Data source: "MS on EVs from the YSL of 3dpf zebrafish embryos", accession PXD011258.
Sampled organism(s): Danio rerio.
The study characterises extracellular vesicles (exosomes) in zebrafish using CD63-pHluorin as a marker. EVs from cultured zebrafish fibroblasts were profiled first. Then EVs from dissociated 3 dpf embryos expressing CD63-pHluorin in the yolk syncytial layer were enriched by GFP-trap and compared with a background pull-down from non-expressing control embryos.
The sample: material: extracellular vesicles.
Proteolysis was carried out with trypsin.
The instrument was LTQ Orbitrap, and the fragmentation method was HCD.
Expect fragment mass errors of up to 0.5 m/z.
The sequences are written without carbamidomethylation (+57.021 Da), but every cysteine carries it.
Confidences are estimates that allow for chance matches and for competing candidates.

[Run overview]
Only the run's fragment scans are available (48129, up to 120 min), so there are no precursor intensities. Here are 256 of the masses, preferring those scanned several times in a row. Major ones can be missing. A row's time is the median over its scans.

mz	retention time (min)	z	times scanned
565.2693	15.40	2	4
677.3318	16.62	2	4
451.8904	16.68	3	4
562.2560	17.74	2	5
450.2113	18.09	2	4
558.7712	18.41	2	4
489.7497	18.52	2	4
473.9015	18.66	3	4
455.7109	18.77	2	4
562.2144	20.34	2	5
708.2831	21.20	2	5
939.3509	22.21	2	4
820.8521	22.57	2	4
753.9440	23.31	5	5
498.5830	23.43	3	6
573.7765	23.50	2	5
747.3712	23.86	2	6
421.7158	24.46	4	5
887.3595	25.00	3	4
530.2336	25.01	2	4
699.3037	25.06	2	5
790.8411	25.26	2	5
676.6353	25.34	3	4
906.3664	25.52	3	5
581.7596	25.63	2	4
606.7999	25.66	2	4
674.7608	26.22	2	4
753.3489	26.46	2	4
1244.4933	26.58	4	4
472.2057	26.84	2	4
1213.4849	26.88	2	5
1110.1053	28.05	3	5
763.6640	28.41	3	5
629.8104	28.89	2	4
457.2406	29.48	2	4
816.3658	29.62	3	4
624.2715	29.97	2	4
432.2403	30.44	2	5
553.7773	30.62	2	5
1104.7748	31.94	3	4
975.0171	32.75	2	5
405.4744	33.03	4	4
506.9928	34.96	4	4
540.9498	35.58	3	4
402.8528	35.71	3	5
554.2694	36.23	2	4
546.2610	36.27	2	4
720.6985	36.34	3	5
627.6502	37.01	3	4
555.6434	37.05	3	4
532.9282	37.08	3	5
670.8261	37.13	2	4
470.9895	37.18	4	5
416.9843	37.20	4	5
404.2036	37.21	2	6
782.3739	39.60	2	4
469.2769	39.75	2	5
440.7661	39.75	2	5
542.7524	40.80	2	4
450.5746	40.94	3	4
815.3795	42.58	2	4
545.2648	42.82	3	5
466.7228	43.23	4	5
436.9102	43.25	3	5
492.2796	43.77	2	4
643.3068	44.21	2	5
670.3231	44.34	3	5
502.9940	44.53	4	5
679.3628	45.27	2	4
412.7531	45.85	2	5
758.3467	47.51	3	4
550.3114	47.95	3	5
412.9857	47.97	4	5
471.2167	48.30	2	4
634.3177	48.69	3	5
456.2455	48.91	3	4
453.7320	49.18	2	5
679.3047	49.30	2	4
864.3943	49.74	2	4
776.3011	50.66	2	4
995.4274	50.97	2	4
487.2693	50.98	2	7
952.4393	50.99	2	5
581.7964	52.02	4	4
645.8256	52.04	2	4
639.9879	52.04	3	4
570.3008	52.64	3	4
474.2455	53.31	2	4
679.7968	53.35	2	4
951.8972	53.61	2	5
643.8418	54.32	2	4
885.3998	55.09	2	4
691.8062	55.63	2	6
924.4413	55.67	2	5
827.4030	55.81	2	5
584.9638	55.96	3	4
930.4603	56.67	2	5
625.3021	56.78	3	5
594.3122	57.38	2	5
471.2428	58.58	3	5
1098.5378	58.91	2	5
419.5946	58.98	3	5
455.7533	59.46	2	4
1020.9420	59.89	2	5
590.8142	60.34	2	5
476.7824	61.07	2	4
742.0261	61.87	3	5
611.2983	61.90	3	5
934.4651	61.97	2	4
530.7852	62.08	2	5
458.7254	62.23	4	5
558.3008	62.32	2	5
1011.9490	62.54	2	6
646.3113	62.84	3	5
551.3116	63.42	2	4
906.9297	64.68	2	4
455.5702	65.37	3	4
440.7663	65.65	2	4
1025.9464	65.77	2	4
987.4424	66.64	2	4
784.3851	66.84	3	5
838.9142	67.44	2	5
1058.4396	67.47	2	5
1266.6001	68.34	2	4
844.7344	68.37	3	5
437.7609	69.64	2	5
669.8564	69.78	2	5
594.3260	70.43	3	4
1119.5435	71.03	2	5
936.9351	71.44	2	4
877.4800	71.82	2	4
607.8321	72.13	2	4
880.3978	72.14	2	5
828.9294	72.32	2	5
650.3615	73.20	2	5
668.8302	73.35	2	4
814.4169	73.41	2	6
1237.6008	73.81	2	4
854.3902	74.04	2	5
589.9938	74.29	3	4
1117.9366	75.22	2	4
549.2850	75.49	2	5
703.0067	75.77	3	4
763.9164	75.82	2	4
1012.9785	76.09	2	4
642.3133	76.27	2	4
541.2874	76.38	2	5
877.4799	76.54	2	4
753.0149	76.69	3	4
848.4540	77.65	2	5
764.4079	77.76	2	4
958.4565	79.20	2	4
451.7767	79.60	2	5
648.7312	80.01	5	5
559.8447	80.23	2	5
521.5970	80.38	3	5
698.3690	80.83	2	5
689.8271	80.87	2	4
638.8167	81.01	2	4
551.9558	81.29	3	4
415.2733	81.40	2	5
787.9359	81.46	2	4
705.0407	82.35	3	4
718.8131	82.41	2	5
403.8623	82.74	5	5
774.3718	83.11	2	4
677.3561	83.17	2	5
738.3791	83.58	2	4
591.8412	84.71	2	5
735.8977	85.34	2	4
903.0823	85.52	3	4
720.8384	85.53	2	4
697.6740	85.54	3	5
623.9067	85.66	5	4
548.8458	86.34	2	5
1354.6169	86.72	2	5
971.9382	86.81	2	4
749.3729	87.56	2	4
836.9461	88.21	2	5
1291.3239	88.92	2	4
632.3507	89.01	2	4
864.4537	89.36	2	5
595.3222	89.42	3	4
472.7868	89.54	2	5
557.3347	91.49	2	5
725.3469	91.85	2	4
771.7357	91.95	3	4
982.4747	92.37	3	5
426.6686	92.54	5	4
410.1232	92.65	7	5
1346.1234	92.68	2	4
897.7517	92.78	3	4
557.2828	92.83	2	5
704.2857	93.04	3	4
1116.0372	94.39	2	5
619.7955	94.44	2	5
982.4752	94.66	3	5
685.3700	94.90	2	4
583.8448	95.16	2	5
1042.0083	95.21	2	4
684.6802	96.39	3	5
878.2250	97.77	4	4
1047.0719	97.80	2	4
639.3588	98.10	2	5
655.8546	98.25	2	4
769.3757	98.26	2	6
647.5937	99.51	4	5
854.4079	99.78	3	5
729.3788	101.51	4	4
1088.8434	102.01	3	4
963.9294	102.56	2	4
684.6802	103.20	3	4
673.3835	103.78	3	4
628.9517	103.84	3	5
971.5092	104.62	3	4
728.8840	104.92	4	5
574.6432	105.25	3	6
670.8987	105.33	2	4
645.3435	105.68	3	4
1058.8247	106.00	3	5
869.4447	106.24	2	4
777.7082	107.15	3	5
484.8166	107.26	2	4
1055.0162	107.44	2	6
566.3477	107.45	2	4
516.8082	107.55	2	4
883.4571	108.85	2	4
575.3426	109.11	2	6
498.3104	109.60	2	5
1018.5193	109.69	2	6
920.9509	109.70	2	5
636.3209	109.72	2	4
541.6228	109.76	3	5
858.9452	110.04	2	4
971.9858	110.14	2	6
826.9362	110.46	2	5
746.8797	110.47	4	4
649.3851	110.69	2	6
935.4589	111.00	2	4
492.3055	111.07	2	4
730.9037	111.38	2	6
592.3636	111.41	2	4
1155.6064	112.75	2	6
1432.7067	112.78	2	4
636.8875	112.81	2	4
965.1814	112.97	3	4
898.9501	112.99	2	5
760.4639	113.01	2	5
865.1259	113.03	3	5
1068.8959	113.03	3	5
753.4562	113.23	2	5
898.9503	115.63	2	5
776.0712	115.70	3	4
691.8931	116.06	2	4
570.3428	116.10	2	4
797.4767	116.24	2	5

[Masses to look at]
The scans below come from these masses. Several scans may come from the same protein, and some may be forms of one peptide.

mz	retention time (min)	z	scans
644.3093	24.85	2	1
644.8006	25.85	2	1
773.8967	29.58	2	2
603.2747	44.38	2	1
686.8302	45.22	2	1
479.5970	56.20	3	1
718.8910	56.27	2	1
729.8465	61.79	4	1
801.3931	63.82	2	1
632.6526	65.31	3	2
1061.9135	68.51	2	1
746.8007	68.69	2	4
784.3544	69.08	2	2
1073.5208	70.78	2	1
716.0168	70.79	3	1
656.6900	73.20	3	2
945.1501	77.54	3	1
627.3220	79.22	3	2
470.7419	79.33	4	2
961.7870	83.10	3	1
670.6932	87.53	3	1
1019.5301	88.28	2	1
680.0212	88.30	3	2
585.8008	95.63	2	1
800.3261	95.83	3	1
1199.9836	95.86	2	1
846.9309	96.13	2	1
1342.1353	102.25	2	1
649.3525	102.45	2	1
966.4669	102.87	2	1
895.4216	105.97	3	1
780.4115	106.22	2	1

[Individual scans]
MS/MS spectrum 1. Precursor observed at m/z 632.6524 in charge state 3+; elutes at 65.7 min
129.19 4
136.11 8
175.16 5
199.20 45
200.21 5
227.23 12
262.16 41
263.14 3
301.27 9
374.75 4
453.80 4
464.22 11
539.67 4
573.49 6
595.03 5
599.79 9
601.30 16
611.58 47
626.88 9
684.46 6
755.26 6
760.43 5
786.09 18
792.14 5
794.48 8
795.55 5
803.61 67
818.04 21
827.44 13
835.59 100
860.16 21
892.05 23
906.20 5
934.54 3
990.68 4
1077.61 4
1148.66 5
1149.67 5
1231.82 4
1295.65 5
Possible sequences:
  LISFRPIYSAM(+15.99)HSDSR - 0.99
Peak assignments:
129.19 4 unknown
136.11 8 Y immonium
175.16 5 y1
199.20 45 a2
200.21 5 unknown
227.23 12 b2
262.16 41 y2
263.14 3 unknown
301.27 9 y5^2
374.75 4 y6^2
453.80 4 y8^2
464.22 11 y4
539.67 4 unknown
573.49 6 unknown
595.03 5 y15^3
599.79 9 unknown
601.30 16 y5
611.58 47 unknown
626.88 9 precursor-H2O^3
684.46 6 unknown
755.26 6 unknown
760.43 5 b13^2
786.09 18 unknown
792.14 5 y13^2
794.48 8 unknown
795.55 5 unknown
803.61 67 unknown
818.04 21 b14^2
827.44 13 b7
835.59 100 y14^2
860.16 21 unknown
892.05 23 y15^2
906.20 5 unknown
934.54 3 unknown
990.68 4 b8
1077.61 4 b9
1148.66 5 b10
1149.67 5 unknown
1231.82 4 unknown
1295.65 5 b11

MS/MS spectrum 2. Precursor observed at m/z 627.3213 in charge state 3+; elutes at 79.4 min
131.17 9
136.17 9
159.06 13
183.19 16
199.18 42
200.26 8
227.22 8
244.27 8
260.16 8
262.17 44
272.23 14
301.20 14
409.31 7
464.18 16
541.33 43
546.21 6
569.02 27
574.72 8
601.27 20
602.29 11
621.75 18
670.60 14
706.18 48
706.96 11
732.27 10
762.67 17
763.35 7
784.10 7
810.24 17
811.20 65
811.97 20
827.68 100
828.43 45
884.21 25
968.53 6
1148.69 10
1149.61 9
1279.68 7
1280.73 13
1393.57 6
Compared with scan 1, the neutral mass is about 15.99 Da lighter. Shared peaks include scan 1's b2, b10, y2, y4, y5 and y5^2. Shifted by that mass, divided by the ion's charge: that scan's b11 to 1279.68, b14^2 to 810.24, y13^2 to 784.10, y14^2 to 827.68, y15^2 to 884.21.
Possible sequences:
  LISFRPIYSAMHSDSR - 0.99
Peak assignments:
131.17 9 unknown
136.17 9 Y immonium
159.06 13 unknown
183.19 16 unknown
199.18 42 a2
200.26 8 unknown
227.22 8 b2
244.27 8 y2-H2O
260.16 8 unknown
262.17 44 y2
272.23 14 unknown
301.20 14 y5^2
409.31 7 unknown
464.18 16 y4
541.33 43 unknown
546.21 6 unknown
569.02 27 unknown
574.72 8 b10^2 or y10-H2O^2
601.27 20 y5
602.29 11 unknown
621.75 18 unknown
670.60 14 unknown
706.18 48 unknown
706.96 11 unknown
732.27 10 y6
762.67 17 unknown
763.35 7 unknown
784.10 7 y13^2
810.24 17 b14^2
811.20 65 unknown
811.97 20 unknown
827.68 100 y14^2
828.43 45 unknown
884.21 25 y15^2
968.53 6 unknown
1148.69 10 b10
1149.61 9 unknown
1279.68 7 b11
1280.73 13 unknown
1393.57 6 unknown

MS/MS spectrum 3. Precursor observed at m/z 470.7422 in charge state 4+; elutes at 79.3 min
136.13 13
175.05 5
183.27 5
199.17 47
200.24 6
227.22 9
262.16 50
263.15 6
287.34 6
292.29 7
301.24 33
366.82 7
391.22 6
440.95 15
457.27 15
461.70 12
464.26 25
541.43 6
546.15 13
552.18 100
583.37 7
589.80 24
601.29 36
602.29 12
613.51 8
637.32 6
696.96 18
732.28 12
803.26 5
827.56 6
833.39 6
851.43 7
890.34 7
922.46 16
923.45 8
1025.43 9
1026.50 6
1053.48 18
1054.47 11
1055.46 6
The same neutral mass as scan 2, in a different charge state and at about the same time. Shared peaks include scan 2's b2, y2, y4, y5, y5^2 and y6.
Possible sequences:
  LISFRPIYSAMHSDSR - 0.99
Peak assignments:
136.13 13 Y immonium
175.05 5 y1
183.27 5 unknown
199.17 47 a2
200.24 6 unknown
227.22 9 b2
262.16 50 y2
263.15 6 unknown
287.34 6 unknown
292.29 7 unknown
301.24 33 y5^2
366.82 7 y6^2
391.22 6 unknown
440.95 15 unknown
457.27 15 unknown
461.70 12 unknown
464.26 25 y4
541.43 6 unknown
546.15 13 unknown
552.18 100 y14^3
583.37 7 y5-H2O
589.80 24 y15^3
601.29 36 y5
602.29 12 y5 isotope
613.51 8 unknown
637.32 6 unknown
696.96 18 unknown
732.28 12 y6
803.26 5 y7
827.56 6 b7
833.39 6 unknown
851.43 7 unknown
890.34 7 y8
922.46 16 unknown
923.45 8 unknown
1025.43 9 unknown
1026.50 6 unknown
1053.48 18 y9
1054.47 11 y9 isotope
1055.46 6 unknown

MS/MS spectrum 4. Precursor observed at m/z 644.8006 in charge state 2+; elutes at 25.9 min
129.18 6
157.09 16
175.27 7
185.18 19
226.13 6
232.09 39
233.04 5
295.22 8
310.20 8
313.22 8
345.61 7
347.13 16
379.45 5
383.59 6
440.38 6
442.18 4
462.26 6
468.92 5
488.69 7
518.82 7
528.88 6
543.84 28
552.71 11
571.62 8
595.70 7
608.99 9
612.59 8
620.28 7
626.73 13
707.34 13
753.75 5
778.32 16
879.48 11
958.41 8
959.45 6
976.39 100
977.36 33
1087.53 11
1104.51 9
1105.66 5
Possible sequences:
  SPQPTASCLN(+0.98)GR - 0.99
Peak assignments:
129.18 6 unknown
157.09 16 a2 or y1-H2O
175.27 7 y1
185.18 19 b2
226.13 6 unknown
232.09 39 y2
233.04 5 unknown
295.22 8 b3-H2O
310.20 8 unknown
313.22 8 b3
345.61 7 unknown
347.13 16 y3
379.45 5 unknown
383.59 6 unknown
440.38 6 y8^2
442.18 4 y4-H2O
462.26 6 unknown
468.92 5 unknown
488.69 7 y9^2
518.82 7 unknown
528.88 6 unknown
543.84 28 y10-H2O^2
552.71 11 y10^2
571.62 8 unknown
595.70 7 unknown
608.99 9 unknown
612.59 8 unknown
620.28 7 y5
626.73 13 unknown
707.34 13 y6
753.75 5 unknown
778.32 16 y7
879.48 11 y8
958.41 8 y9-H2O
959.45 6 unknown
976.39 100 y9
977.36 33 y9 isotope
1087.53 11 y10-NH3
1104.51 9 y10
1105.66 5 y10 isotope

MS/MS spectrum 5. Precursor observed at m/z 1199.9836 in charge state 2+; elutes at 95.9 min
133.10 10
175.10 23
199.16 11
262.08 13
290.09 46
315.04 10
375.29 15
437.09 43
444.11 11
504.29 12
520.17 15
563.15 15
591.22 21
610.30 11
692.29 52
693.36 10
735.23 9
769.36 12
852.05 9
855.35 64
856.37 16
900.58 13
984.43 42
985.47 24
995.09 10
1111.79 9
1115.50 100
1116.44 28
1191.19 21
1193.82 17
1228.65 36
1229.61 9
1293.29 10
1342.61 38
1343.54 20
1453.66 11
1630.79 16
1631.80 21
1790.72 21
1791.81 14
Possible sequences:
  CEFTACCQNIMEYGMETVR - 0.99
Peak assignments:
133.10 10 a1
175.10 23 y1
199.16 11 unknown
262.08 13 a2
290.09 46 b2
315.04 10 unknown
375.29 15 y3
437.09 43 b3
444.11 11 unknown
504.29 12 y4
520.17 15 b4-H2O
563.15 15 unknown
591.22 21 b5-H2O
610.30 11 unknown
692.29 52 y6
693.36 10 y6 isotope
735.23 9 unknown
769.36 12 b6
852.05 9 unknown
855.35 64 y7
856.37 16 y7 isotope
900.58 13 unknown
984.43 42 y8
985.47 24 y8 isotope
995.09 10 unknown
1111.79 9 unknown
1115.50 100 y9
1116.44 28 y9 isotope
1191.19 21 precursor-H2O^2
1193.82 17 unknown
1228.65 36 y10
1229.61 9 y10 isotope
1293.29 10 unknown
1342.61 38 y11
1343.54 20 y11 isotope
1453.66 11 y12-NH3
1630.79 16 y13
1631.80 21 unknown
1790.72 21 y14
1791.81 14 y14 isotope

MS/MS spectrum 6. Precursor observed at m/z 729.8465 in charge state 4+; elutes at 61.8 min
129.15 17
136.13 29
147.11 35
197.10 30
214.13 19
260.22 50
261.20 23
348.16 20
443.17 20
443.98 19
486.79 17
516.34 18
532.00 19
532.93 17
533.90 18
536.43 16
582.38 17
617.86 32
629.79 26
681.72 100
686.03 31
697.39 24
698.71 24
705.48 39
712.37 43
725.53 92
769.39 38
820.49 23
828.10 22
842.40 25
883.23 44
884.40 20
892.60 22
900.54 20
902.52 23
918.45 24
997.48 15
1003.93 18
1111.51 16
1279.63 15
Possible sequences:
  QLAM(+15.99)GQHQGNAGGLGSYETVQHFNDIK - 0.90
Peak assignments:
129.15 17 y1-H2O
136.13 29 Y immonium
147.11 35 y1
197.10 30 unknown
214.13 19 a2
260.22 50 y2
261.20 23 unknown
348.16 20 unknown
443.17 20 b4-NH3
443.98 19 unknown
486.79 17 unknown
516.34 18 unknown
532.00 19 unknown
532.93 17 unknown
533.90 18 unknown
536.43 16 unknown
582.38 17 unknown
617.86 32 unknown
629.79 26 unknown
681.72 100 b14-H2O^2 or b14-NH3^2
686.03 31 unknown
697.39 24 y11^2
698.71 24 unknown
705.48 39 unknown
712.37 43 y20^3
725.53 92 precursor-H2O^4
769.39 38 y13^2
820.49 23 unknown
828.10 22 unknown
842.40 25 unknown
883.23 44 y16^2
884.40 20 unknown
892.60 22 y25^3 or b8-H2O
900.54 20 unknown
902.52 23 unknown
918.45 24 y17^2
997.48 15 unknown
1003.93 18 y19^2
1111.51 16 unknown
1279.63 15 unknown

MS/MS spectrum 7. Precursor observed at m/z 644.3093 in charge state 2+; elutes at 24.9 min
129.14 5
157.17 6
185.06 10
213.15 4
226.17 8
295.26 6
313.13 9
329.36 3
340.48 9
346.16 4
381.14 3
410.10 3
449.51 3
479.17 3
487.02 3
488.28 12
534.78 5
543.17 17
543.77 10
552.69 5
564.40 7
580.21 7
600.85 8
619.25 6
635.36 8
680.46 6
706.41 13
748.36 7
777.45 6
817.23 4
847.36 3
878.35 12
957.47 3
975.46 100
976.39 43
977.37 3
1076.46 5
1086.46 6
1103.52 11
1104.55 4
Against scan 4, this peptide measures about 0.98 Da lighter. Recurring here: that scan's b2, b3 and y9^2.
Possible sequences:
  SPQPTASCLNGR - 0.99
Peak assignments:
129.14 5 unknown
157.17 6 unknown
185.06 10 b2
213.15 4 unknown
226.17 8 unknown
295.26 6 b3-H2O
313.13 9 b3
329.36 3 unknown
340.48 9 unknown
346.16 4 y3
381.14 3 unknown
410.10 3 b4
449.51 3 unknown
479.17 3 unknown
487.02 3 unknown
488.28 12 y9^2
534.78 5 unknown
543.17 17 y10-H2O^2
543.77 10 unknown
552.69 5 unknown
564.40 7 b6-H2O
580.21 7 unknown
600.85 8 y11^2
619.25 6 y5
635.36 8 precursor-H2O^2
680.46 6 unknown
706.41 13 y6
748.36 7 unknown
777.45 6 y7
817.23 4 unknown
847.36 3 unknown
878.35 12 y8
957.47 3 y9-H2O
975.46 100 y9
976.39 43 y9 isotope
977.37 3 unknown
1076.46 5 unknown
1086.46 6 y10-NH3
1103.52 11 y10
1104.55 4 y10 isotope

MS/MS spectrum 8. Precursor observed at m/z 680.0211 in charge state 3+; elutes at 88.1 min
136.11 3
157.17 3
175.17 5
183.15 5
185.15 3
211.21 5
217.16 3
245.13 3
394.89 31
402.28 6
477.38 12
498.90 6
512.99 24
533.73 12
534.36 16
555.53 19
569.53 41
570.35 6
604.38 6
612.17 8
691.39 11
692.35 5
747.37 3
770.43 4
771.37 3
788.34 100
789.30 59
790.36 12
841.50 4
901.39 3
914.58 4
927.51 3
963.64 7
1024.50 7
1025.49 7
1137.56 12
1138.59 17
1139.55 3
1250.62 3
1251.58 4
Possible sequences:
  IPFWIHTGNAIPSSDQVR - 0.90
Peak assignments:
136.11 3 unknown
157.17 3 y1-H2O
175.17 5 y1
183.15 5 a2
185.15 3 unknown
211.21 5 b2
217.16 3 unknown
245.13 3 unknown
394.89 31 y7^2
402.28 6 y3
477.38 12 unknown
498.90 6 unknown
512.99 24 unknown
533.73 12 b9^2
534.36 16 unknown
555.53 19 unknown
569.53 41 b10^2
570.35 6 unknown
604.38 6 y5
612.17 8 unknown
691.39 11 y6
692.35 5 y6 isotope
747.37 3 unknown
770.43 4 y7-H2O
771.37 3 unknown
788.34 100 y7
789.30 59 y7 isotope
790.36 12 unknown
841.50 4 unknown
901.39 3 y8
914.58 4 y16^2
927.51 3 unknown
963.64 7 unknown
1024.50 7 unknown
1025.49 7 unknown
1137.56 12 b10
1138.59 17 unknown
1139.55 3 unknown
1250.62 3 b11
1251.58 4 unknown

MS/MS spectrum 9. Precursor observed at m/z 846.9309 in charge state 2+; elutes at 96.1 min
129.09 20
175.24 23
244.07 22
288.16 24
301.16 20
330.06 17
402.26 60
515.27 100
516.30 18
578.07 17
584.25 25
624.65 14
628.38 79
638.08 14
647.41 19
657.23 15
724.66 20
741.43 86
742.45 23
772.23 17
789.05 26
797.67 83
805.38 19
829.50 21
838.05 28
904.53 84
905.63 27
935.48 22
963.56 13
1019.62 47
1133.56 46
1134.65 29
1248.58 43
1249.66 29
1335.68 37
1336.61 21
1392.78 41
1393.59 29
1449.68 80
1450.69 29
Possible sequences:
  SGVGGSDNDYLILNLR - 0.99
Peak assignments:
129.09 20 unknown
175.24 23 y1
244.07 22 b3
288.16 24 y2
301.16 20 b4
330.06 17 a5
402.26 60 y3
515.27 100 y4
516.30 18 y4 isotope
578.07 17 unknown
584.25 25 unknown
624.65 14 y10^2
628.38 79 y5
638.08 14 unknown
647.41 19 unknown
657.23 15 b8-NH3
724.66 20 unknown
741.43 86 y6
742.45 23 y6 isotope
772.23 17 b9-NH3
789.05 26 unknown
797.67 83 unknown
805.38 19 unknown
829.50 21 unknown
838.05 28 precursor-H2O^2
904.53 84 y7
905.63 27 y7 isotope
935.48 22 unknown
963.56 13 unknown
1019.62 47 y8
1133.56 46 y9
1134.65 29 y9 isotope
1248.58 43 y10
1249.66 29 y10 isotope
1335.68 37 y11
1336.61 21 y11 isotope
1392.78 41 y12
1393.59 29 y12 isotope
1449.68 80 y13
1450.69 29 y13 isotope

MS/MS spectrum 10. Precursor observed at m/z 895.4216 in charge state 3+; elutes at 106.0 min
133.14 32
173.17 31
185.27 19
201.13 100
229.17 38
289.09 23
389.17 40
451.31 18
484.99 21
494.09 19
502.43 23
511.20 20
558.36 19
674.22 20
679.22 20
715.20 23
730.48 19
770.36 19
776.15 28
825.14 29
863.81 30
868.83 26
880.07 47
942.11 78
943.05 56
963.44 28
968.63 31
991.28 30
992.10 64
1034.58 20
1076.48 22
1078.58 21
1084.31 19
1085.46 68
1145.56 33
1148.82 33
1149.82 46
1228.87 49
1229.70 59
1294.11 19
Possible sequences:
  VECGAWVGFEHSTFNGQQ(+0.98)FILEK - 0.35
  VECGAWVGFEHSTFNGQ(+0.98)QFILEK - 0.30
  VECGAWVGFEHSTFN(+0.98)GQQFILEK - 0.20
Peak assignments for the first candidate:
133.14 32 unknown
173.17 31 unknown
185.27 19 unknown
201.13 100 a2
229.17 38 b2
289.09 23 unknown
389.17 40 y3 or b3
451.31 18 unknown
484.99 21 unknown
494.09 19 unknown
502.43 23 y4
511.20 20 unknown
558.36 19 unknown
674.22 20 unknown
679.22 20 unknown
715.20 23 unknown
730.48 19 unknown
770.36 19 unknown
776.15 28 unknown
825.14 29 unknown
863.81 30 unknown
868.83 26 unknown
880.07 47 unknown
942.11 78 y16^2
943.05 56 unknown
963.44 28 y8
968.63 31 unknown
991.28 30 y17^2
992.10 64 unknown
1034.58 20 unknown
1076.48 22 unknown
1078.58 21 unknown
1084.31 19 y18^2
1085.46 68 unknown
1145.56 33 unknown
1148.82 33 y20^2 or b20^2
1149.82 46 unknown
1228.87 49 y21^2
1229.70 59 unknown
1294.11 19 unknown

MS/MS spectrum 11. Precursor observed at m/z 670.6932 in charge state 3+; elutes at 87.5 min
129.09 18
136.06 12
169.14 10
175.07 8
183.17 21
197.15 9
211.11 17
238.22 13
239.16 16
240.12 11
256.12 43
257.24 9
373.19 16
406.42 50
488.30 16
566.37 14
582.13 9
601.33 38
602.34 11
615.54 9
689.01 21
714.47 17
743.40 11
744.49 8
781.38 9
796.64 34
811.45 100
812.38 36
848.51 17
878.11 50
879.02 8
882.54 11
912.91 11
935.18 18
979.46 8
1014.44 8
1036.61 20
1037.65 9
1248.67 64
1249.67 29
Possible sequences:
  (+42.01)-VNYSQKPDGPAPIIDVVR - 0.85
Peak assignments:
129.09 18 unknown
136.06 12 Y immonium
169.14 10 unknown
175.07 8 y1
183.17 21 unknown
197.15 9 unknown
211.11 17 unknown
238.22 13 unknown
239.16 16 b2-NH3
240.12 11 unknown
256.12 43 b2
257.24 9 unknown
373.19 16 y3
406.42 50 y7^2
488.30 16 y4
566.37 14 unknown
582.13 9 unknown
601.33 38 y5
602.34 11 y5 isotope
615.54 9 unknown
689.01 21 y13^2
714.47 17 y6
743.40 11 unknown
744.49 8 unknown
781.38 9 unknown
796.64 34 y15^2
811.45 100 y7
812.38 36 y7 isotope
848.51 17 unknown
878.11 50 y16^2
879.02 8 unknown
882.54 11 y8
912.91 11 unknown
935.18 18 y17^2
979.46 8 y9
1014.44 8 b9-NH3
1036.61 20 y10
1037.65 9 y10 isotope
1248.67 64 y12
1249.67 29 y12 isotope

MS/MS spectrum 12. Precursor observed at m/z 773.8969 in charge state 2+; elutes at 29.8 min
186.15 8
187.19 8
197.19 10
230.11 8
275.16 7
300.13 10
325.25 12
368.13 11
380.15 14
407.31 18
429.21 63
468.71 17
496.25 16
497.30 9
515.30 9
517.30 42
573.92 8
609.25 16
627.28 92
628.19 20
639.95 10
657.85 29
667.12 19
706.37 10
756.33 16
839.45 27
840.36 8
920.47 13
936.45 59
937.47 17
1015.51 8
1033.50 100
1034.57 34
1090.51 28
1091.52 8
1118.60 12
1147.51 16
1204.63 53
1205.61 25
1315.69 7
Possible sequences:
  LTQGGGPPPDPTPGGAK - 0.99
Peak assignments:
186.15 8 unknown
187.19 8 unknown
197.19 10 b2-H2O
230.11 8 unknown
275.16 7 y3
300.13 10 unknown
325.25 12 b3-H2O
368.13 11 unknown
380.15 14 unknown
407.31 18 unknown
429.21 63 y5
468.71 17 y10^2
496.25 16 b6-H2O
497.30 9 unknown
515.30 9 unknown
517.30 42 y11^2
573.92 8 unknown
609.25 16 y7-H2O
627.28 92 y7
628.19 20 y7 isotope
639.95 10 unknown
657.85 29 y15-H2O^2
667.12 19 y15^2
706.37 10 unknown
756.33 16 unknown
839.45 27 y9
840.36 8 y9 isotope
920.47 13 b10
936.45 59 y10
937.47 17 y10 isotope
1015.51 8 y11-H2O
1033.50 100 y11
1034.57 34 y11 isotope
1090.51 28 y12
1091.52 8 y12 isotope
1118.60 12 b12
1147.51 16 y13
1204.63 53 y14
1205.61 25 y14 isotope
1315.69 7 y15-NH3

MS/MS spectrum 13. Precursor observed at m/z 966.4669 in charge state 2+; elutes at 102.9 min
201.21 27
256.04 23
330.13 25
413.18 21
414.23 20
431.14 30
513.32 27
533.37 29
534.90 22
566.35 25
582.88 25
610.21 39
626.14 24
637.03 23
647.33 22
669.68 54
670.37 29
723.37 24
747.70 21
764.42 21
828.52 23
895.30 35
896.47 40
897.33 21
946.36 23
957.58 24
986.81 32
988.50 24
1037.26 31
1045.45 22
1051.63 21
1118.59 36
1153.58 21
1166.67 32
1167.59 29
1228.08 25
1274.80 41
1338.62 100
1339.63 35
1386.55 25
Possible sequences: no peptide assigned

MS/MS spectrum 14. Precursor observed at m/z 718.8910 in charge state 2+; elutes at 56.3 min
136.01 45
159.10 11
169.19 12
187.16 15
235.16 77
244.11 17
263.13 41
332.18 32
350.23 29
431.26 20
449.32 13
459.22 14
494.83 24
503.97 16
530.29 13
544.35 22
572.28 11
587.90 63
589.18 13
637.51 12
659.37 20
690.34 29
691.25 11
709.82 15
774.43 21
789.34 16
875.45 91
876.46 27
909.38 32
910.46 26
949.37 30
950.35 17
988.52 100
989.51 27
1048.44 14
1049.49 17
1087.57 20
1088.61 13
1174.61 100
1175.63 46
Possible sequences:
  YVSVITDEINKR - 0.99
Peak assignments:
136.01 45 unknown
159.10 11 unknown
169.19 12 unknown
187.16 15 unknown
235.16 77 a2
244.11 17 unknown
263.13 41 b2
332.18 32 b3-H2O
350.23 29 b3
431.26 20 b4-H2O
449.32 13 b4
459.22 14 unknown
494.83 24 y8^2
503.97 16 unknown
530.29 13 y4
544.35 22 b5-H2O
572.28 11 unknown
587.90 63 y10^2
589.18 13 unknown
637.51 12 y11^2
659.37 20 y5
690.34 29 unknown
691.25 11 unknown
709.82 15 precursor-H2O^2
774.43 21 y6
789.34 16 unknown
875.45 91 y7
876.46 27 y7 isotope
909.38 32 unknown
910.46 26 unknown
949.37 30 unknown
950.35 17 unknown
988.52 100 y8
989.51 27 y8 isotope
1048.44 14 unknown
1049.49 17 unknown
1087.57 20 y9
1088.61 13 y9 isotope
1174.61 100 y10
1175.63 46 y10 isotope

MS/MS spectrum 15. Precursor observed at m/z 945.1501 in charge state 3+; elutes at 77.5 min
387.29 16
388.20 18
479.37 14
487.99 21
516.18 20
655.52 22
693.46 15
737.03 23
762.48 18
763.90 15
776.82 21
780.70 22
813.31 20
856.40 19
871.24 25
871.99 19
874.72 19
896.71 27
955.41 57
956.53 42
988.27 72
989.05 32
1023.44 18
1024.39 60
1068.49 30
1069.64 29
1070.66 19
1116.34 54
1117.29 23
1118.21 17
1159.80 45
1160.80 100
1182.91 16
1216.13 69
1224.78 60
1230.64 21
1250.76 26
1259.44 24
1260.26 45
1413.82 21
Possible sequences:
  TSQAQSGQAPSHELETIITTQHEVLK - 0.90
Peak assignments:
387.29 16 unknown
388.20 18 b4
479.37 14 unknown
487.99 21 unknown
516.18 20 b5
655.52 22 b13^2
693.46 15 unknown
737.03 23 unknown
762.48 18 unknown
763.90 15 unknown
776.82 21 b15^2 or b22-H2O^3
780.70 22 unknown
813.31 20 unknown
856.40 19 unknown
871.24 25 unknown
871.99 19 unknown
874.72 19 unknown
896.71 27 b25^3
955.41 57 y8
956.53 42 y8 isotope
988.27 72 y17^2
989.05 32 unknown
1023.44 18 y18^2
1024.39 60 unknown
1068.49 30 y9
1069.64 29 unknown
1070.66 19 unknown
1116.34 54 y20^2
1117.29 23 unknown
1118.21 17 unknown
1159.80 45 y21^2
1160.80 100 unknown
1182.91 16 unknown
1216.13 69 unknown
1224.78 60 unknown
1230.64 21 unknown
1250.76 26 unknown
1259.44 24 y23^2
1260.26 45 unknown
1413.82 21 unknown

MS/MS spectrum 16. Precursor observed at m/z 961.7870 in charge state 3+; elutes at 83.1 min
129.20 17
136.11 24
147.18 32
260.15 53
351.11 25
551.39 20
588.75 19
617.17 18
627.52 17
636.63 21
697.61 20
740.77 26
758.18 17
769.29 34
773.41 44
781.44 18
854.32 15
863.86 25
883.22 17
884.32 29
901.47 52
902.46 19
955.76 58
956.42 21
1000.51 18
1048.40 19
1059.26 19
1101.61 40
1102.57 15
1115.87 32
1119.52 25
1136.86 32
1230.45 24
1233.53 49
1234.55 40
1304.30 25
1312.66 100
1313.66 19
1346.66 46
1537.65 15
Compared with scan 6, this peptide measures about 33.02 Da lighter. Shared peaks include that scan's y1, y2, y11^2 and y13^2.
Possible sequences:
  (-17.03)-QLAMGQHQGNAGGLGSYETVQHFNDIK - 0.99
Peak assignments:
129.20 17 y1-H2O
136.11 24 Y immonium
147.18 32 y1
260.15 53 y2
351.11 25 unknown
551.39 20 unknown
588.75 19 b12^2
617.17 18 b13^2
627.52 17 unknown
636.63 21 unknown
697.61 20 y11^2
740.77 26 y12^2
758.18 17 y21^3
769.29 34 y13^2
773.41 44 y6
781.44 18 unknown
854.32 15 y15^2
863.86 25 y24^3
883.22 17 y16^2 or b18-H2O^2
884.32 29 unknown
901.47 52 y7
902.46 19 y7 isotope
955.76 58 precursor-H2O^3
956.42 21 unknown
1000.51 18 y8
1048.40 19 b10
1059.26 19 y20-H2O^2
1101.61 40 y9
1102.57 15 y9 isotope
1115.87 32 unknown
1119.52 25 b11
1136.86 32 y21^2
1230.45 24 unknown
1233.53 49 b13
1234.55 40 b13 isotope
1304.30 25 unknown
1312.66 100 b25^2
1313.66 19 unknown
1346.66 46 b14
1537.65 15 y13

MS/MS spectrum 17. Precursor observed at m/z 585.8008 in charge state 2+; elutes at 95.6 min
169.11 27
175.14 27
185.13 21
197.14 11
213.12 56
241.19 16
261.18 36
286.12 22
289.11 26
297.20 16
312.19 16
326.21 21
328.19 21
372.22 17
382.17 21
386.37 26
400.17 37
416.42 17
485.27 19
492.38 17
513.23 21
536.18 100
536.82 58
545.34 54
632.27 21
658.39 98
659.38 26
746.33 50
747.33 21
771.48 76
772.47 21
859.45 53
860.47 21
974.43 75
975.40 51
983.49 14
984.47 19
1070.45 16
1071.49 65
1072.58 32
Possible sequences:
  VPDINFFYR - 0.99
Peak assignments:
169.11 27 a2
175.14 27 y1
185.13 21 unknown
197.14 11 b2
213.12 56 unknown
241.19 16 unknown
261.18 36 unknown
286.12 22 unknown
289.11 26 unknown
297.20 16 unknown
312.19 16 b3
326.21 21 unknown
328.19 21 unknown
372.22 17 unknown
382.17 21 unknown
386.37 26 unknown
400.17 37 unknown
416.42 17 unknown
485.27 19 y3
492.38 17 unknown
513.23 21 unknown
536.18 100 y8^2
536.82 58 unknown
545.34 54 unknown
632.27 21 y4
658.39 98 unknown
659.38 26 unknown
746.33 50 y5
747.33 21 y5 isotope
771.48 76 unknown
772.47 21 unknown
859.45 53 y6
860.47 21 y6 isotope
974.43 75 y7
975.40 51 y7 isotope
983.49 14 unknown
984.47 19 unknown
1070.45 16 unknown
1071.49 65 y8
1072.58 32 y8 isotope

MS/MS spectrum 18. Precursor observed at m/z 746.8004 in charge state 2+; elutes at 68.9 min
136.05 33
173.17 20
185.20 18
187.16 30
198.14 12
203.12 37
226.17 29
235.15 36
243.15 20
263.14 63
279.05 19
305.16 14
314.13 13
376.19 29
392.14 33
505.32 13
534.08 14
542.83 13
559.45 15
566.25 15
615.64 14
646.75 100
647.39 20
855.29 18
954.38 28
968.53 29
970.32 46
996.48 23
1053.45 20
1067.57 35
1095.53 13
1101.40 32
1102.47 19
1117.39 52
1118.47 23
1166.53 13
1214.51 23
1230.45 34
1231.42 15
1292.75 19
Possible sequences:
  MMLFDCENM(+15.99)TGK - 0.99
Peak assignments:
136.05 33 unknown
173.17 20 unknown
185.20 18 unknown
187.16 30 unknown
198.14 12 unknown
203.12 37 unknown
226.17 29 unknown
235.15 36 a2
243.15 20 unknown
263.14 63 b2
279.05 19 unknown
305.16 14 y3
314.13 13 unknown
376.19 29 b3
392.14 33 unknown
505.32 13 b4-H2O
534.08 14 unknown
542.83 13 unknown
559.45 15 y9^2
566.25 15 y5
615.64 14 y10^2
646.75 100 unknown
647.39 20 unknown
855.29 18 y7
954.38 28 unknown
968.53 29 unknown
970.32 46 y8
996.48 23 unknown
1053.45 20 unknown
1067.57 35 unknown
1095.53 13 unknown
1101.40 32 unknown
1102.47 19 unknown
1117.39 52 y9
1118.47 23 y9 isotope
1166.53 13 unknown
1214.51 23 unknown
1230.45 34 y10
1231.42 15 y10 isotope
1292.75 19 unknown

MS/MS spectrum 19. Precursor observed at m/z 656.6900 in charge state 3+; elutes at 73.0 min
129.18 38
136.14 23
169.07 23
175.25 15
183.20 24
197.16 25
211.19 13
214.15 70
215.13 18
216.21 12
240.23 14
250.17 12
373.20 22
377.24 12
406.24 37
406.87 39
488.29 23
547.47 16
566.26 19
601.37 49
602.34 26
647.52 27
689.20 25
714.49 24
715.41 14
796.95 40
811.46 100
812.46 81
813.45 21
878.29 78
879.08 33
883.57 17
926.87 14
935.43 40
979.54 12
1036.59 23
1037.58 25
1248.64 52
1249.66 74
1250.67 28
Compared with scan 11, this peptide measures about 42.01 Da lighter. Recurring here: that scan's y7, y7^2, y9, y10, y12, y13^2, y16^2 and y17^2. Shifted by that mass: scan 11's b2 to 214.15.
Possible sequences:
  VNYSQKPDGPAPIIDVVR - 0.99
Peak assignments:
129.18 38 unknown
136.14 23 Y immonium
169.07 23 unknown
175.25 15 y1
183.20 24 unknown
197.16 25 b2-NH3
211.19 13 unknown
214.15 70 b2
215.13 18 unknown
216.21 12 unknown
240.23 14 unknown
250.17 12 unknown
373.20 22 y3
377.24 12 b3
406.24 37 y7^2
406.87 39 unknown
488.29 23 y4
547.47 16 unknown
566.26 19 unknown
601.37 49 y5
602.34 26 unknown
647.52 27 unknown
689.20 25 y13^2
714.49 24 y6
715.41 14 y6 isotope
796.95 40 unknown
811.46 100 y7
812.46 81 unknown
813.45 21 unknown
878.29 78 y16^2
879.08 33 unknown
883.57 17 unknown
926.87 14 unknown
935.43 40 y17^2
979.54 12 y9
1036.59 23 y10
1037.58 25 unknown
1248.64 52 y12
1249.66 74 unknown
1250.67 28 unknown

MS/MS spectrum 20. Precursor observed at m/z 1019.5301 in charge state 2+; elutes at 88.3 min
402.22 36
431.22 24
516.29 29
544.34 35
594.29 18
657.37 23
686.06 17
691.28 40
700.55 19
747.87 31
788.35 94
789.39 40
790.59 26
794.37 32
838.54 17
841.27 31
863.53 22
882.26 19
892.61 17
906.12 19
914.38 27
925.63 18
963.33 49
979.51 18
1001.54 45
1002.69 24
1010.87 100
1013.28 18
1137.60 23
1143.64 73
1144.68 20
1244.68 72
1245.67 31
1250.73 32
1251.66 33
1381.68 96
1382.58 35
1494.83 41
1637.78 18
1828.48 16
Same neutral mass as scan 8, in a different charge state and at about the same time. Recurring here: scan 8's b10, b11, y3, y6, y7 and y16^2.
Possible sequences:
  IPFWIHTGNAIPSSDQVR - 0.99
Peak assignments:
402.22 36 y3
431.22 24 unknown
516.29 29 a4
544.34 35 b4
594.29 18 unknown
657.37 23 b5
686.06 17 unknown
691.28 40 y6
700.55 19 unknown
747.87 31 y14^2
788.35 94 y7
789.39 40 y7 isotope
790.59 26 unknown
794.37 32 b6
838.54 17 unknown
841.27 31 y15^2
863.53 22 unknown
882.26 19 unknown
892.61 17 unknown
906.12 19 unknown
914.38 27 y16^2
925.63 18 unknown
963.33 49 y17^2
979.51 18 unknown
1001.54 45 unknown
1002.69 24 unknown
1010.87 100 precursor-H2O^2
1013.28 18 unknown
1137.60 23 b10
1143.64 73 y11
1144.68 20 y11 isotope
1244.68 72 y12
1245.67 31 y12 isotope
1250.73 32 b11
1251.66 33 unknown
1381.68 96 y13
1382.58 35 y13 isotope
1494.83 41 y14
1637.78 18 unknown
1828.48 16 unknown

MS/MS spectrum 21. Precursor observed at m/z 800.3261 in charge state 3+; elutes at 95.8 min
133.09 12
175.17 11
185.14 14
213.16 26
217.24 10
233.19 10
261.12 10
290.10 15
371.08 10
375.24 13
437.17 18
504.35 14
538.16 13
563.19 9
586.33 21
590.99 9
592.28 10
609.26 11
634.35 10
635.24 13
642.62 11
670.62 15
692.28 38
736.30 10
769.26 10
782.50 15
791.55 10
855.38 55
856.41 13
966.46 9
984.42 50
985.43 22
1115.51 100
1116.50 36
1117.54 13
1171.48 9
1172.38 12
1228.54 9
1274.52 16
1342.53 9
The same neutral mass as scan 5, in a different charge state and at about the same time. The peaks in common include scan 5's y3, y4, y6, y7, y8, y9, y10 and y11.
Possible sequences:
  CEFTACCQNIMEYGMETVR - 0.99
Peak assignments:
133.09 12 a1
175.17 11 y1
185.14 14 unknown
213.16 26 unknown
217.24 10 unknown
233.19 10 unknown
261.12 10 unknown
290.10 15 b2
371.08 10 unknown
375.24 13 y3
437.17 18 b3
504.35 14 y4
538.16 13 b4
563.19 9 unknown
586.33 21 b9^2
590.99 9 unknown
592.28 10 unknown
609.26 11 b5
634.35 10 unknown
635.24 13 y5
642.62 11 b10^2
670.62 15 unknown
692.28 38 y6
736.30 10 y12^2
769.26 10 b6
782.50 15 unknown
791.55 10 unknown
855.38 55 y7
856.41 13 y7 isotope
966.46 9 y8-H2O
984.42 50 y8
985.43 22 y8 isotope
1115.51 100 y9
1116.50 36 y9 isotope
1117.54 13 unknown
1171.48 9 b9
1172.38 12 unknown
1228.54 9 y10
1274.52 16 unknown
1342.53 9 y11

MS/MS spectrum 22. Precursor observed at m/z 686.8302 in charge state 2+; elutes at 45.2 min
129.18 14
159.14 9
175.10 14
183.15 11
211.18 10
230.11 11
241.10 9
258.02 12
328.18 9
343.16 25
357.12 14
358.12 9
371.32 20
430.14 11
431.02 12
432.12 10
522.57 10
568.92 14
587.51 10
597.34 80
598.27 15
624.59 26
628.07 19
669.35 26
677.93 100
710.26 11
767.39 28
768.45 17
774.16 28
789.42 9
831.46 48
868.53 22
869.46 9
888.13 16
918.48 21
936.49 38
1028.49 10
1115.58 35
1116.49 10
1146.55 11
Possible sequences:
  QESCTGLPEPVR - 0.99
Peak assignments:
129.18 14 unknown
159.14 9 unknown
175.10 14 y1
183.15 11 unknown
211.18 10 unknown
230.11 11 a2
241.10 9 b2-NH3
258.02 12 b2
328.18 9 b3-NH3
343.16 25 unknown
357.12 14 unknown
358.12 9 unknown
371.32 20 y3
430.14 11 unknown
431.02 12 unknown
432.12 10 unknown
522.57 10 unknown
568.92 14 unknown
587.51 10 unknown
597.34 80 y5
598.27 15 y5 isotope
624.59 26 unknown
628.07 19 unknown
669.35 26 unknown
677.93 100 precursor-H2O^2
710.26 11 unknown
767.39 28 y7
768.45 17 y7 isotope
774.16 28 unknown
789.42 9 unknown
831.46 48 unknown
868.53 22 y8
869.46 9 y8 isotope
888.13 16 unknown
918.48 21 unknown
936.49 38 unknown
1028.49 10 y9
1115.58 35 y10
1116.49 10 y10 isotope
1146.55 11 unknown

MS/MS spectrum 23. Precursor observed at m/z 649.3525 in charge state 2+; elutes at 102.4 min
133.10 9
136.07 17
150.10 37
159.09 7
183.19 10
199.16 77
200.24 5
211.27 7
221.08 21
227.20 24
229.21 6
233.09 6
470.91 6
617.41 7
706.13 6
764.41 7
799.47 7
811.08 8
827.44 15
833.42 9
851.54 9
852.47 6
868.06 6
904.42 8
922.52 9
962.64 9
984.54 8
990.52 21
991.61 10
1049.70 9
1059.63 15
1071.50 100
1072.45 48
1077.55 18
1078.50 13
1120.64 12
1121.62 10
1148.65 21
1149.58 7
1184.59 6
Relative to scan 3, this peptide measures about 582.25 Da lighter. Shared peaks include scan 3's b2 and b7. Shifted by that mass: scan 3's y6 to 150.10 (y1 here), y7 to 221.08 (y2 here).
Possible sequences:
  LISFRPIYSAM - 0.99
Peak assignments:
133.10 9 unknown
136.07 17 Y immonium
150.10 37 y1
159.09 7 unknown
183.19 10 unknown
199.16 77 a2
200.24 5 unknown
211.27 7 unknown
221.08 21 y2
227.20 24 b2
229.21 6 unknown
233.09 6 unknown
470.91 6 unknown
617.41 7 b5
706.13 6 unknown
764.41 7 unknown
799.47 7 a7
811.08 8 unknown
827.44 15 b7
833.42 9 unknown
851.54 9 unknown
852.47 6 unknown
868.06 6 unknown
904.42 8 unknown
922.52 9 unknown
962.64 9 unknown
984.54 8 y8
990.52 21 b8
991.61 10 b8 isotope
1049.70 9 unknown
1059.63 15 b9-H2O
1071.50 100 y9
1072.45 48 y9 isotope
1077.55 18 b9
1078.50 13 b9 isotope
1120.64 12 a10
1121.62 10 unknown
1148.65 21 b10
1149.58 7 b10 isotope
1184.59 6 y10

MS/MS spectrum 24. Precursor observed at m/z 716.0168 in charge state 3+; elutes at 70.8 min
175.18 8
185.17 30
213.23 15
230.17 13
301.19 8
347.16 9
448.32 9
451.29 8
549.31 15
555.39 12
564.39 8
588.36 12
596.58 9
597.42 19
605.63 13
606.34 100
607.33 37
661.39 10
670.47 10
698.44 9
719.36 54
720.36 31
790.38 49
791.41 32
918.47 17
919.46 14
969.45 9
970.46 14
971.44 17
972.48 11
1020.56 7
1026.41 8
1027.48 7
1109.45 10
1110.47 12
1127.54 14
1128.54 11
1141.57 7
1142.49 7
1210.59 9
Possible sequences:
  LVFDHQNDGTTQALGTCLR - 0.99
Peak assignments:
175.18 8 y1
185.17 30 a2
213.23 15 b2
230.17 13 unknown
301.19 8 unknown
347.16 9 unknown
448.32 9 y3
451.29 8 unknown
549.31 15 y4
555.39 12 b10-H2O^2
564.39 8 b10^2
588.36 12 y5-H2O
596.58 9 y16^3
597.42 19 unknown
605.63 13 unknown
606.34 100 y5
607.33 37 y5 isotope
661.39 10 unknown
670.47 10 unknown
698.44 9 unknown
719.36 54 y6
720.36 31 y6 isotope
790.38 49 y7
791.41 32 y7 isotope
918.47 17 y8
919.46 14 unknown
969.45 9 b8
970.46 14 unknown
971.44 17 unknown
972.48 11 unknown
1020.56 7 unknown
1026.41 8 b9
1027.48 7 unknown
1109.45 10 b10-H2O
1110.47 12 b10-NH3
1127.54 14 b10
1128.54 11 b10 isotope
1141.57 7 unknown
1142.49 7 unknown
1210.59 9 b11-H2O

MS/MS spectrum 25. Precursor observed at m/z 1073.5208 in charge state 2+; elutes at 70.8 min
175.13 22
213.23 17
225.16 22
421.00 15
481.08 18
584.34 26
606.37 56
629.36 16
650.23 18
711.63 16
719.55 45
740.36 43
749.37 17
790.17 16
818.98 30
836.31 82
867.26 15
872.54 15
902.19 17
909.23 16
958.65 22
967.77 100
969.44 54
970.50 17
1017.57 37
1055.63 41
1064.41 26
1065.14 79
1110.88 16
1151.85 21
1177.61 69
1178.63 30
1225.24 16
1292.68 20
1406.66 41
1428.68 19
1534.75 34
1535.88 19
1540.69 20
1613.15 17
Same neutral mass as scan 24, at another charge and at about the same time. The peaks in common include scan 24's b2, b8, y1, y5 and y6.
Possible sequences:
  LVFDHQNDGTTQALGTCLR - 0.99
Peak assignments:
175.13 22 y1
213.23 17 b2
225.16 22 unknown
421.00 15 unknown
481.08 18 unknown
584.34 26 a5
606.37 56 y5
629.36 16 unknown
650.23 18 unknown
711.63 16 unknown
719.55 45 y6
740.36 43 b6
749.37 17 unknown
790.17 16 unknown
818.98 30 unknown
836.31 82 y15^2 or b7-H2O
867.26 15 unknown
872.54 15 unknown
902.19 17 unknown
909.23 16 unknown
958.65 22 y17-H2O^2
967.77 100 y17^2
969.44 54 b8
970.50 17 b8 isotope
1017.57 37 unknown
1055.63 41 unknown
1064.41 26 precursor-H2O^2
1065.14 79 unknown
1110.88 16 unknown
1151.85 21 unknown
1177.61 69 y11
1178.63 30 y11 isotope
1225.24 16 unknown
1292.68 20 y12
1406.66 41 y13
1428.68 19 unknown
1534.75 34 y14
1535.88 19 y14 isotope
1540.69 20 b14
1613.15 17 unknown

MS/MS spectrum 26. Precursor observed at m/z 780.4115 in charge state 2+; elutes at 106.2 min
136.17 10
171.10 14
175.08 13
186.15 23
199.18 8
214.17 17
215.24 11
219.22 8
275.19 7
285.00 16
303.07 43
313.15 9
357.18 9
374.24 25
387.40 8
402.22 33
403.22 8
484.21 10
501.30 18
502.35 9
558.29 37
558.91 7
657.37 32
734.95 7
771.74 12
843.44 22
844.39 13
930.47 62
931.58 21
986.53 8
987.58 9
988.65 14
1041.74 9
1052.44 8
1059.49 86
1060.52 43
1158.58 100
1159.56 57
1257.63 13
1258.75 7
Possible sequences:
  STNVVESWVGNIVR - 0.99
Peak assignments:
136.17 10 unknown
171.10 14 b2-H2O
175.08 13 y1
186.15 23 unknown
199.18 8 unknown
214.17 17 unknown
215.24 11 unknown
219.22 8 unknown
275.19 7 a3
285.00 16 b3-H2O
303.07 43 b3
313.15 9 unknown
357.18 9 unknown
374.24 25 a4
387.40 8 y3
402.22 33 b4
403.22 8 b4 isotope
484.21 10 b5-NH3 or y4-NH3
501.30 18 y4 or b5
502.35 9 unknown
558.29 37 y5
558.91 7 unknown
657.37 32 y6
734.95 7 unknown
771.74 12 unknown
843.44 22 y7
844.39 13 y7 isotope
930.47 62 y8
931.58 21 y8 isotope
986.53 8 unknown
987.58 9 unknown
988.65 14 unknown
1041.74 9 unknown
1052.44 8 unknown
1059.49 86 y9
1060.52 43 y9 isotope
1158.58 100 y10
1159.56 57 y10 isotope
1257.63 13 y11
1258.75 7 y11 isotope

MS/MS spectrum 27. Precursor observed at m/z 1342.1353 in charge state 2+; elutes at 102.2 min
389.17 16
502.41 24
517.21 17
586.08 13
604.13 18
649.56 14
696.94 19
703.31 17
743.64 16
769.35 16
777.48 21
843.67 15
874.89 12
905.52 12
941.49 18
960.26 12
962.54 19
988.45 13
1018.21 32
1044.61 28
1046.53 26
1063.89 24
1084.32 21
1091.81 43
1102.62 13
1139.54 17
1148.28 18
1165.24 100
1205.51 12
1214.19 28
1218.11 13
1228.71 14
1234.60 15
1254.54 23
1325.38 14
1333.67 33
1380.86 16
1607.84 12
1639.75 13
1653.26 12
Possible sequences:
  VECGAWVGFEHSTFNGQQFILEK - 0.99
Peak assignments:
389.17 16 b3 or y3
502.41 24 y4
517.21 17 b5
586.08 13 unknown
604.13 18 unknown
649.56 14 y5
696.94 19 unknown
703.31 17 b6
743.64 16 unknown
769.35 16 unknown
777.48 21 y6
843.67 15 unknown
874.89 12 unknown
905.52 12 y7
941.49 18 y16^2
960.26 12 unknown
962.54 19 y8
988.45 13 b9-H2O
1018.21 32 b18^2
1044.61 28 unknown
1046.53 26 unknown
1063.89 24 unknown
1084.32 21 y18^2
1091.81 43 b19^2
1102.62 13 unknown
1139.54 17 unknown
1148.28 18 y20^2 or b20^2
1165.24 100 unknown
1205.51 12 unknown
1214.19 28 unknown
1218.11 13 unknown
1228.71 14 unknown
1234.60 15 unknown
1254.54 23 b11-H2O
1325.38 14 unknown
1333.67 33 unknown
1380.86 16 unknown
1607.84 12 b14
1639.75 13 unknown
1653.26 12 unknown

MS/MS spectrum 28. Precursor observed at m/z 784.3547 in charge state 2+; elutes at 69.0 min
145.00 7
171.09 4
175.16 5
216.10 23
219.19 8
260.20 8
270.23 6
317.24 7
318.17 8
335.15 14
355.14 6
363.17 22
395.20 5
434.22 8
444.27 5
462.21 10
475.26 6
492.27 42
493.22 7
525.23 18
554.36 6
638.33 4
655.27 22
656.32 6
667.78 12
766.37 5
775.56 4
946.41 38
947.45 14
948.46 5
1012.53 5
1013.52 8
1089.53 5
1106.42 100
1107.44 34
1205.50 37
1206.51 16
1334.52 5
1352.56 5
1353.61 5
Possible sequences:
  SGAFVCYQYPGYR - 0.99
Peak assignments:
145.00 7 b2
171.09 4 unknown
175.16 5 y1
216.10 23 b3
219.19 8 unknown
260.20 8 unknown
270.23 6 unknown
317.24 7 unknown
318.17 8 unknown
335.15 14 a4
355.14 6 unknown
363.17 22 b4
395.20 5 y3
434.22 8 a5
444.27 5 b5-H2O
462.21 10 b5
475.26 6 y4-NH3
492.27 42 y4
493.22 7 y4 isotope
525.23 18 unknown
554.36 6 unknown
638.33 4 y5-NH3
655.27 22 y5
656.32 6 y5 isotope
667.78 12 unknown
766.37 5 y6-NH3
775.56 4 precursor-H2O^2
946.41 38 y7
947.45 14 y7 isotope
948.46 5 unknown
1012.53 5 unknown
1013.52 8 unknown
1089.53 5 y8-NH3
1106.42 100 y8
1107.44 34 y8 isotope
1205.50 37 y9
1206.51 16 y9 isotope
1334.52 5 y10-H2O
1352.56 5 y10
1353.61 5 y10 isotope

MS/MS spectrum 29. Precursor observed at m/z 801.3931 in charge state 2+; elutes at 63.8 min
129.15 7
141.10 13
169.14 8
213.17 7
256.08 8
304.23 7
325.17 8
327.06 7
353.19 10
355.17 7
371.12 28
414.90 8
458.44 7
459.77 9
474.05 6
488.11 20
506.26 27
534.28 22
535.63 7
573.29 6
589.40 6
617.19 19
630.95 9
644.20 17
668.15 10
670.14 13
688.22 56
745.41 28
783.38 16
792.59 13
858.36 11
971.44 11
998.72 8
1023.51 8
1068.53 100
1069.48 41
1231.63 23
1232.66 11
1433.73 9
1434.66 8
Possible sequences:
  PASDYPLITPNEER - 0.99
Peak assignments:
129.15 7 unknown
141.10 13 a2
169.14 8 b2
213.17 7 unknown
256.08 8 b3
304.23 7 y2
325.17 8 unknown
327.06 7 unknown
353.19 10 b4-H2O
355.17 7 unknown
371.12 28 b4
414.90 8 unknown
458.44 7 unknown
459.77 9 unknown
474.05 6 unknown
488.11 20 unknown
506.26 27 a5
534.28 22 b5
535.63 7 unknown
573.29 6 unknown
589.40 6 unknown
617.19 19 unknown
630.95 9 b6
644.20 17 y5
668.15 10 unknown
670.14 13 unknown
688.22 56 unknown
745.41 28 y6
783.38 16 unknown
792.59 13 precursor-H2O^2
858.36 11 y7
971.44 11 y8
998.72 8 unknown
1023.51 8 unknown
1068.53 100 y9
1069.48 41 y9 isotope
1231.63 23 y10
1232.66 11 y10 isotope
1433.73 9 y12
1434.66 8 y12 isotope

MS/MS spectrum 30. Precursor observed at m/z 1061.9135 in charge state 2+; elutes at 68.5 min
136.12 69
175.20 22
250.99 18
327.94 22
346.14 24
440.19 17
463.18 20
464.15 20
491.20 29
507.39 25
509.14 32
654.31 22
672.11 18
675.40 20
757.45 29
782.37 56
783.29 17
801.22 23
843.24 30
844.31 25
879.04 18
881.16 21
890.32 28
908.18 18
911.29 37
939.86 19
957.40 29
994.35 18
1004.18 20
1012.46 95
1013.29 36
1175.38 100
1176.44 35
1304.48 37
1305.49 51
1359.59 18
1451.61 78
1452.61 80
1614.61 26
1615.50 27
Possible sequences:
  ETDYYFEYTECDSTGSR - 0.99
Peak assignments:
136.12 69 Y immonium
175.20 22 y1
250.99 18 unknown
327.94 22 b3-H2O
346.14 24 b3
440.19 17 unknown
463.18 20 unknown
464.15 20 unknown
491.20 29 b4-H2O
507.39 25 y5
509.14 32 b4
654.31 22 b5-H2O
672.11 18 b5
675.40 20 unknown
757.45 29 unknown
782.37 56 y7
783.29 17 y7 isotope
801.22 23 b6-H2O
843.24 30 unknown
844.31 25 unknown
879.04 18 unknown
881.16 21 unknown
890.32 28 unknown
908.18 18 unknown
911.29 37 y8
939.86 19 unknown
957.40 29 unknown
994.35 18 y9-H2O
1004.18 20 unknown
1012.46 95 y9
1013.29 36 y9 isotope
1175.38 100 y10
1176.44 35 y10 isotope
1304.48 37 y11
1305.49 51 unknown
1359.59 18 unknown
1451.61 78 y12
1452.61 80 y12 isotope
1614.61 26 y13
1615.50 27 y13 isotope

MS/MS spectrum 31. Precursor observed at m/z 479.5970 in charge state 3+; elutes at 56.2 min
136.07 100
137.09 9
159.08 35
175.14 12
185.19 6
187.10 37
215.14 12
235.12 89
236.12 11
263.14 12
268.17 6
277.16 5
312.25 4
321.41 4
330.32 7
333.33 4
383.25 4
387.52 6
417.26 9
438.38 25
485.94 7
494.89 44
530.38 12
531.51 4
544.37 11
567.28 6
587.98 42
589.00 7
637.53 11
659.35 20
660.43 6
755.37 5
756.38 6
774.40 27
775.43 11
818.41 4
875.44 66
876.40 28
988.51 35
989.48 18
The same neutral mass as scan 14, at another charge and at about the same time. Shared peaks include that scan's y4, y5, y6, y7, y8, y8^2, y10^2 and y11^2.
Possible sequences:
  YVSVITDEINKR - 0.99
Peak assignments:
136.07 100 Y immonium
137.09 9 unknown
159.08 35 unknown
175.14 12 y1
185.19 6 unknown
187.10 37 unknown
215.14 12 unknown
235.12 89 a2
236.12 11 unknown
263.14 12 b2
268.17 6 unknown
277.16 5 unknown
312.25 4 unknown
321.41 4 unknown
330.32 7 unknown
333.33 4 unknown
383.25 4 unknown
387.52 6 unknown
417.26 9 y3
438.38 25 y7^2
485.94 7 y8-H2O^2
494.89 44 y8^2
530.38 12 y4
531.51 4 y4 isotope
544.37 11 y9^2 or b5-H2O
567.28 6 unknown
587.98 42 y10^2
589.00 7 unknown
637.53 11 y11^2
659.35 20 y5
660.43 6 y5 isotope
755.37 5 unknown
756.38 6 y6-H2O
774.40 27 y6
775.43 11 y6 isotope
818.41 4 unknown
875.44 66 y7
876.40 28 y7 isotope
988.51 35 y8
989.48 18 y8 isotope

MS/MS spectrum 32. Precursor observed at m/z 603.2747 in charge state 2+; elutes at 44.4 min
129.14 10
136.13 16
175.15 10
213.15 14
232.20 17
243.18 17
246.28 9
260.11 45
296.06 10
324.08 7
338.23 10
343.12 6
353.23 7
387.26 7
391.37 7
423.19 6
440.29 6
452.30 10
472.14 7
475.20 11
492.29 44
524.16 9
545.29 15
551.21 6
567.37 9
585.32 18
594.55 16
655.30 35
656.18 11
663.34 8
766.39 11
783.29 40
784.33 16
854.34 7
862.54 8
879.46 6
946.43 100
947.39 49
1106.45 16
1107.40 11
Against scan 28, the neutral mass is about 362.16 Da lighter. Recurring here: that scan's y1, y4, y5, y7 and y8.
Possible sequences:
  VCYQYPGYR - 0.99
Peak assignments:
129.14 10 unknown
136.13 16 Y immonium
175.15 10 y1
213.15 14 unknown
232.20 17 a2
243.18 17 unknown
246.28 9 unknown
260.11 45 b2
296.06 10 unknown
324.08 7 unknown
338.23 10 y2
343.12 6 unknown
353.23 7 unknown
387.26 7 unknown
391.37 7 unknown
423.19 6 b3
440.29 6 unknown
452.30 10 unknown
472.14 7 unknown
475.20 11 y4-NH3
492.29 44 y4
524.16 9 unknown
545.29 15 unknown
551.21 6 b4
567.37 9 unknown
585.32 18 unknown
594.55 16 precursor-H2O^2
655.30 35 y5
656.18 11 y5 isotope
663.34 8 unknown
766.39 11 y6-NH3
783.29 40 y6
784.33 16 y6 isotope
854.34 7 unknown
862.54 8 unknown
879.46 6 unknown
946.43 100 y7
947.39 49 y7 isotope
1106.45 16 y8
1107.40 11 y8 isotope

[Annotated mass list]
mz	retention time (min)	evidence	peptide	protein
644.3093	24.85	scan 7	SPQPTASCLNGR	elapor2b
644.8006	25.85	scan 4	SPQPTASCLN(+0.98)GR	elapor2b
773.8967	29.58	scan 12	LTQGGGPPPDPTPGGAK	rtn2a
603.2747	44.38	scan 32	VCYQYPGYR	cryba1b
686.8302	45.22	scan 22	QESCTGLPEPVR	elapor2b
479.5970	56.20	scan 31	YVSVITDEINKR	lman1
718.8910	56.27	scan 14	YVSVITDEINKR	lman1
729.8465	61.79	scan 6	QLAM(+15.99)GQHQGNAGGLGSYETVQHFNDIK	lman1
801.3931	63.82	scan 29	PASDYPLITPNEER	copb2
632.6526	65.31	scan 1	LISFRPIYSAM(+15.99)HSDSR	cryba1b
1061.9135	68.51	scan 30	ETDYYFEYTECDSTGSR	elapor2b
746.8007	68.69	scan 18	MMLFDCENM(+15.99)TGK	cryba1b
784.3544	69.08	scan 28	SGAFVCYQYPGYR	cryba1b
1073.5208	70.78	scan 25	LVFDHQNDGTTQALGTCLR	lman1
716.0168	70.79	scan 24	LVFDHQNDGTTQALGTCLR	lman1
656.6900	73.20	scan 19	VNYSQKPDGPAPIIDVVR	rpl27a
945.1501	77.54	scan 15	TSQAQSGQAPSHELETIITTQHEVLK	lman1
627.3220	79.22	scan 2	LISFRPIYSAMHSDSR	cryba1b
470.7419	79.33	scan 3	LISFRPIYSAMHSDSR	cryba1b
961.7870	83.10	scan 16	(-17.03)-QLAMGQHQGNAGGLGSYETVQHFNDIK	lman1
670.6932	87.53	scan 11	(+42.01)-VNYSQKPDGPAPIIDVVR	rpl27a
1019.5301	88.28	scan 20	IPFWIHTGNAIPSSDQVR	lman1
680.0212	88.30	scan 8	IPFWIHTGNAIPSSDQVR	lman1
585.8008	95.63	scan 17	VPDINFFYR	elapor2b
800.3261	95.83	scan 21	CEFTACCQNIMEYGMETVR	cryba1b
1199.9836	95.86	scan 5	CEFTACCQNIMEYGMETVR	cryba1b
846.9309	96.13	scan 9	SGVGGSDNDYLILNLR	elapor2b
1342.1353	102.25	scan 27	VECGAWVGFEHSTFNGQQFILEK	cryba1b
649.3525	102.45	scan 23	LISFRPIYSAM	cryba1b
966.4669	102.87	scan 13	unknown	-
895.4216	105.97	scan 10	VECGAWVGFEHSTFNGQQ(+0.98)FILEK (site uncertain)	cryba1b
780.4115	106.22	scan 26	STNVVESWVGNIVR	elapor2b

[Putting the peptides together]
- Scans 1, 2, 3, 5, 10, 18, 21, 23, 27, 28 and 32: 7 peptides of Crystallin, beta A1b (cryba1b, Q6DGY4). These scans cover residues 29-47, 51-73, 93-120 and 148-160 of its 198 residues.
- Scans 4, 7, 9, 17, 22, 26 and 30: 6 peptides of Endosome/lysosome-associated apoptosis and autophagy regulator family member 2 isoform X1 (elapor2b, A0A8M2BBU3). These scans cover residues 33-49, 58-69, 445-460, 505-518 and 779-799 of its 1005 residues.
- Scans 6, 8, 14, 15, 16, 20, 24, 25 and 31: 5 peptides of Protein ERGIC-53 precursor (lman1, A0AB13A3S9). These scans cover residues 57-74, 167-185, 355-392 and 407-433 of its 503 residues.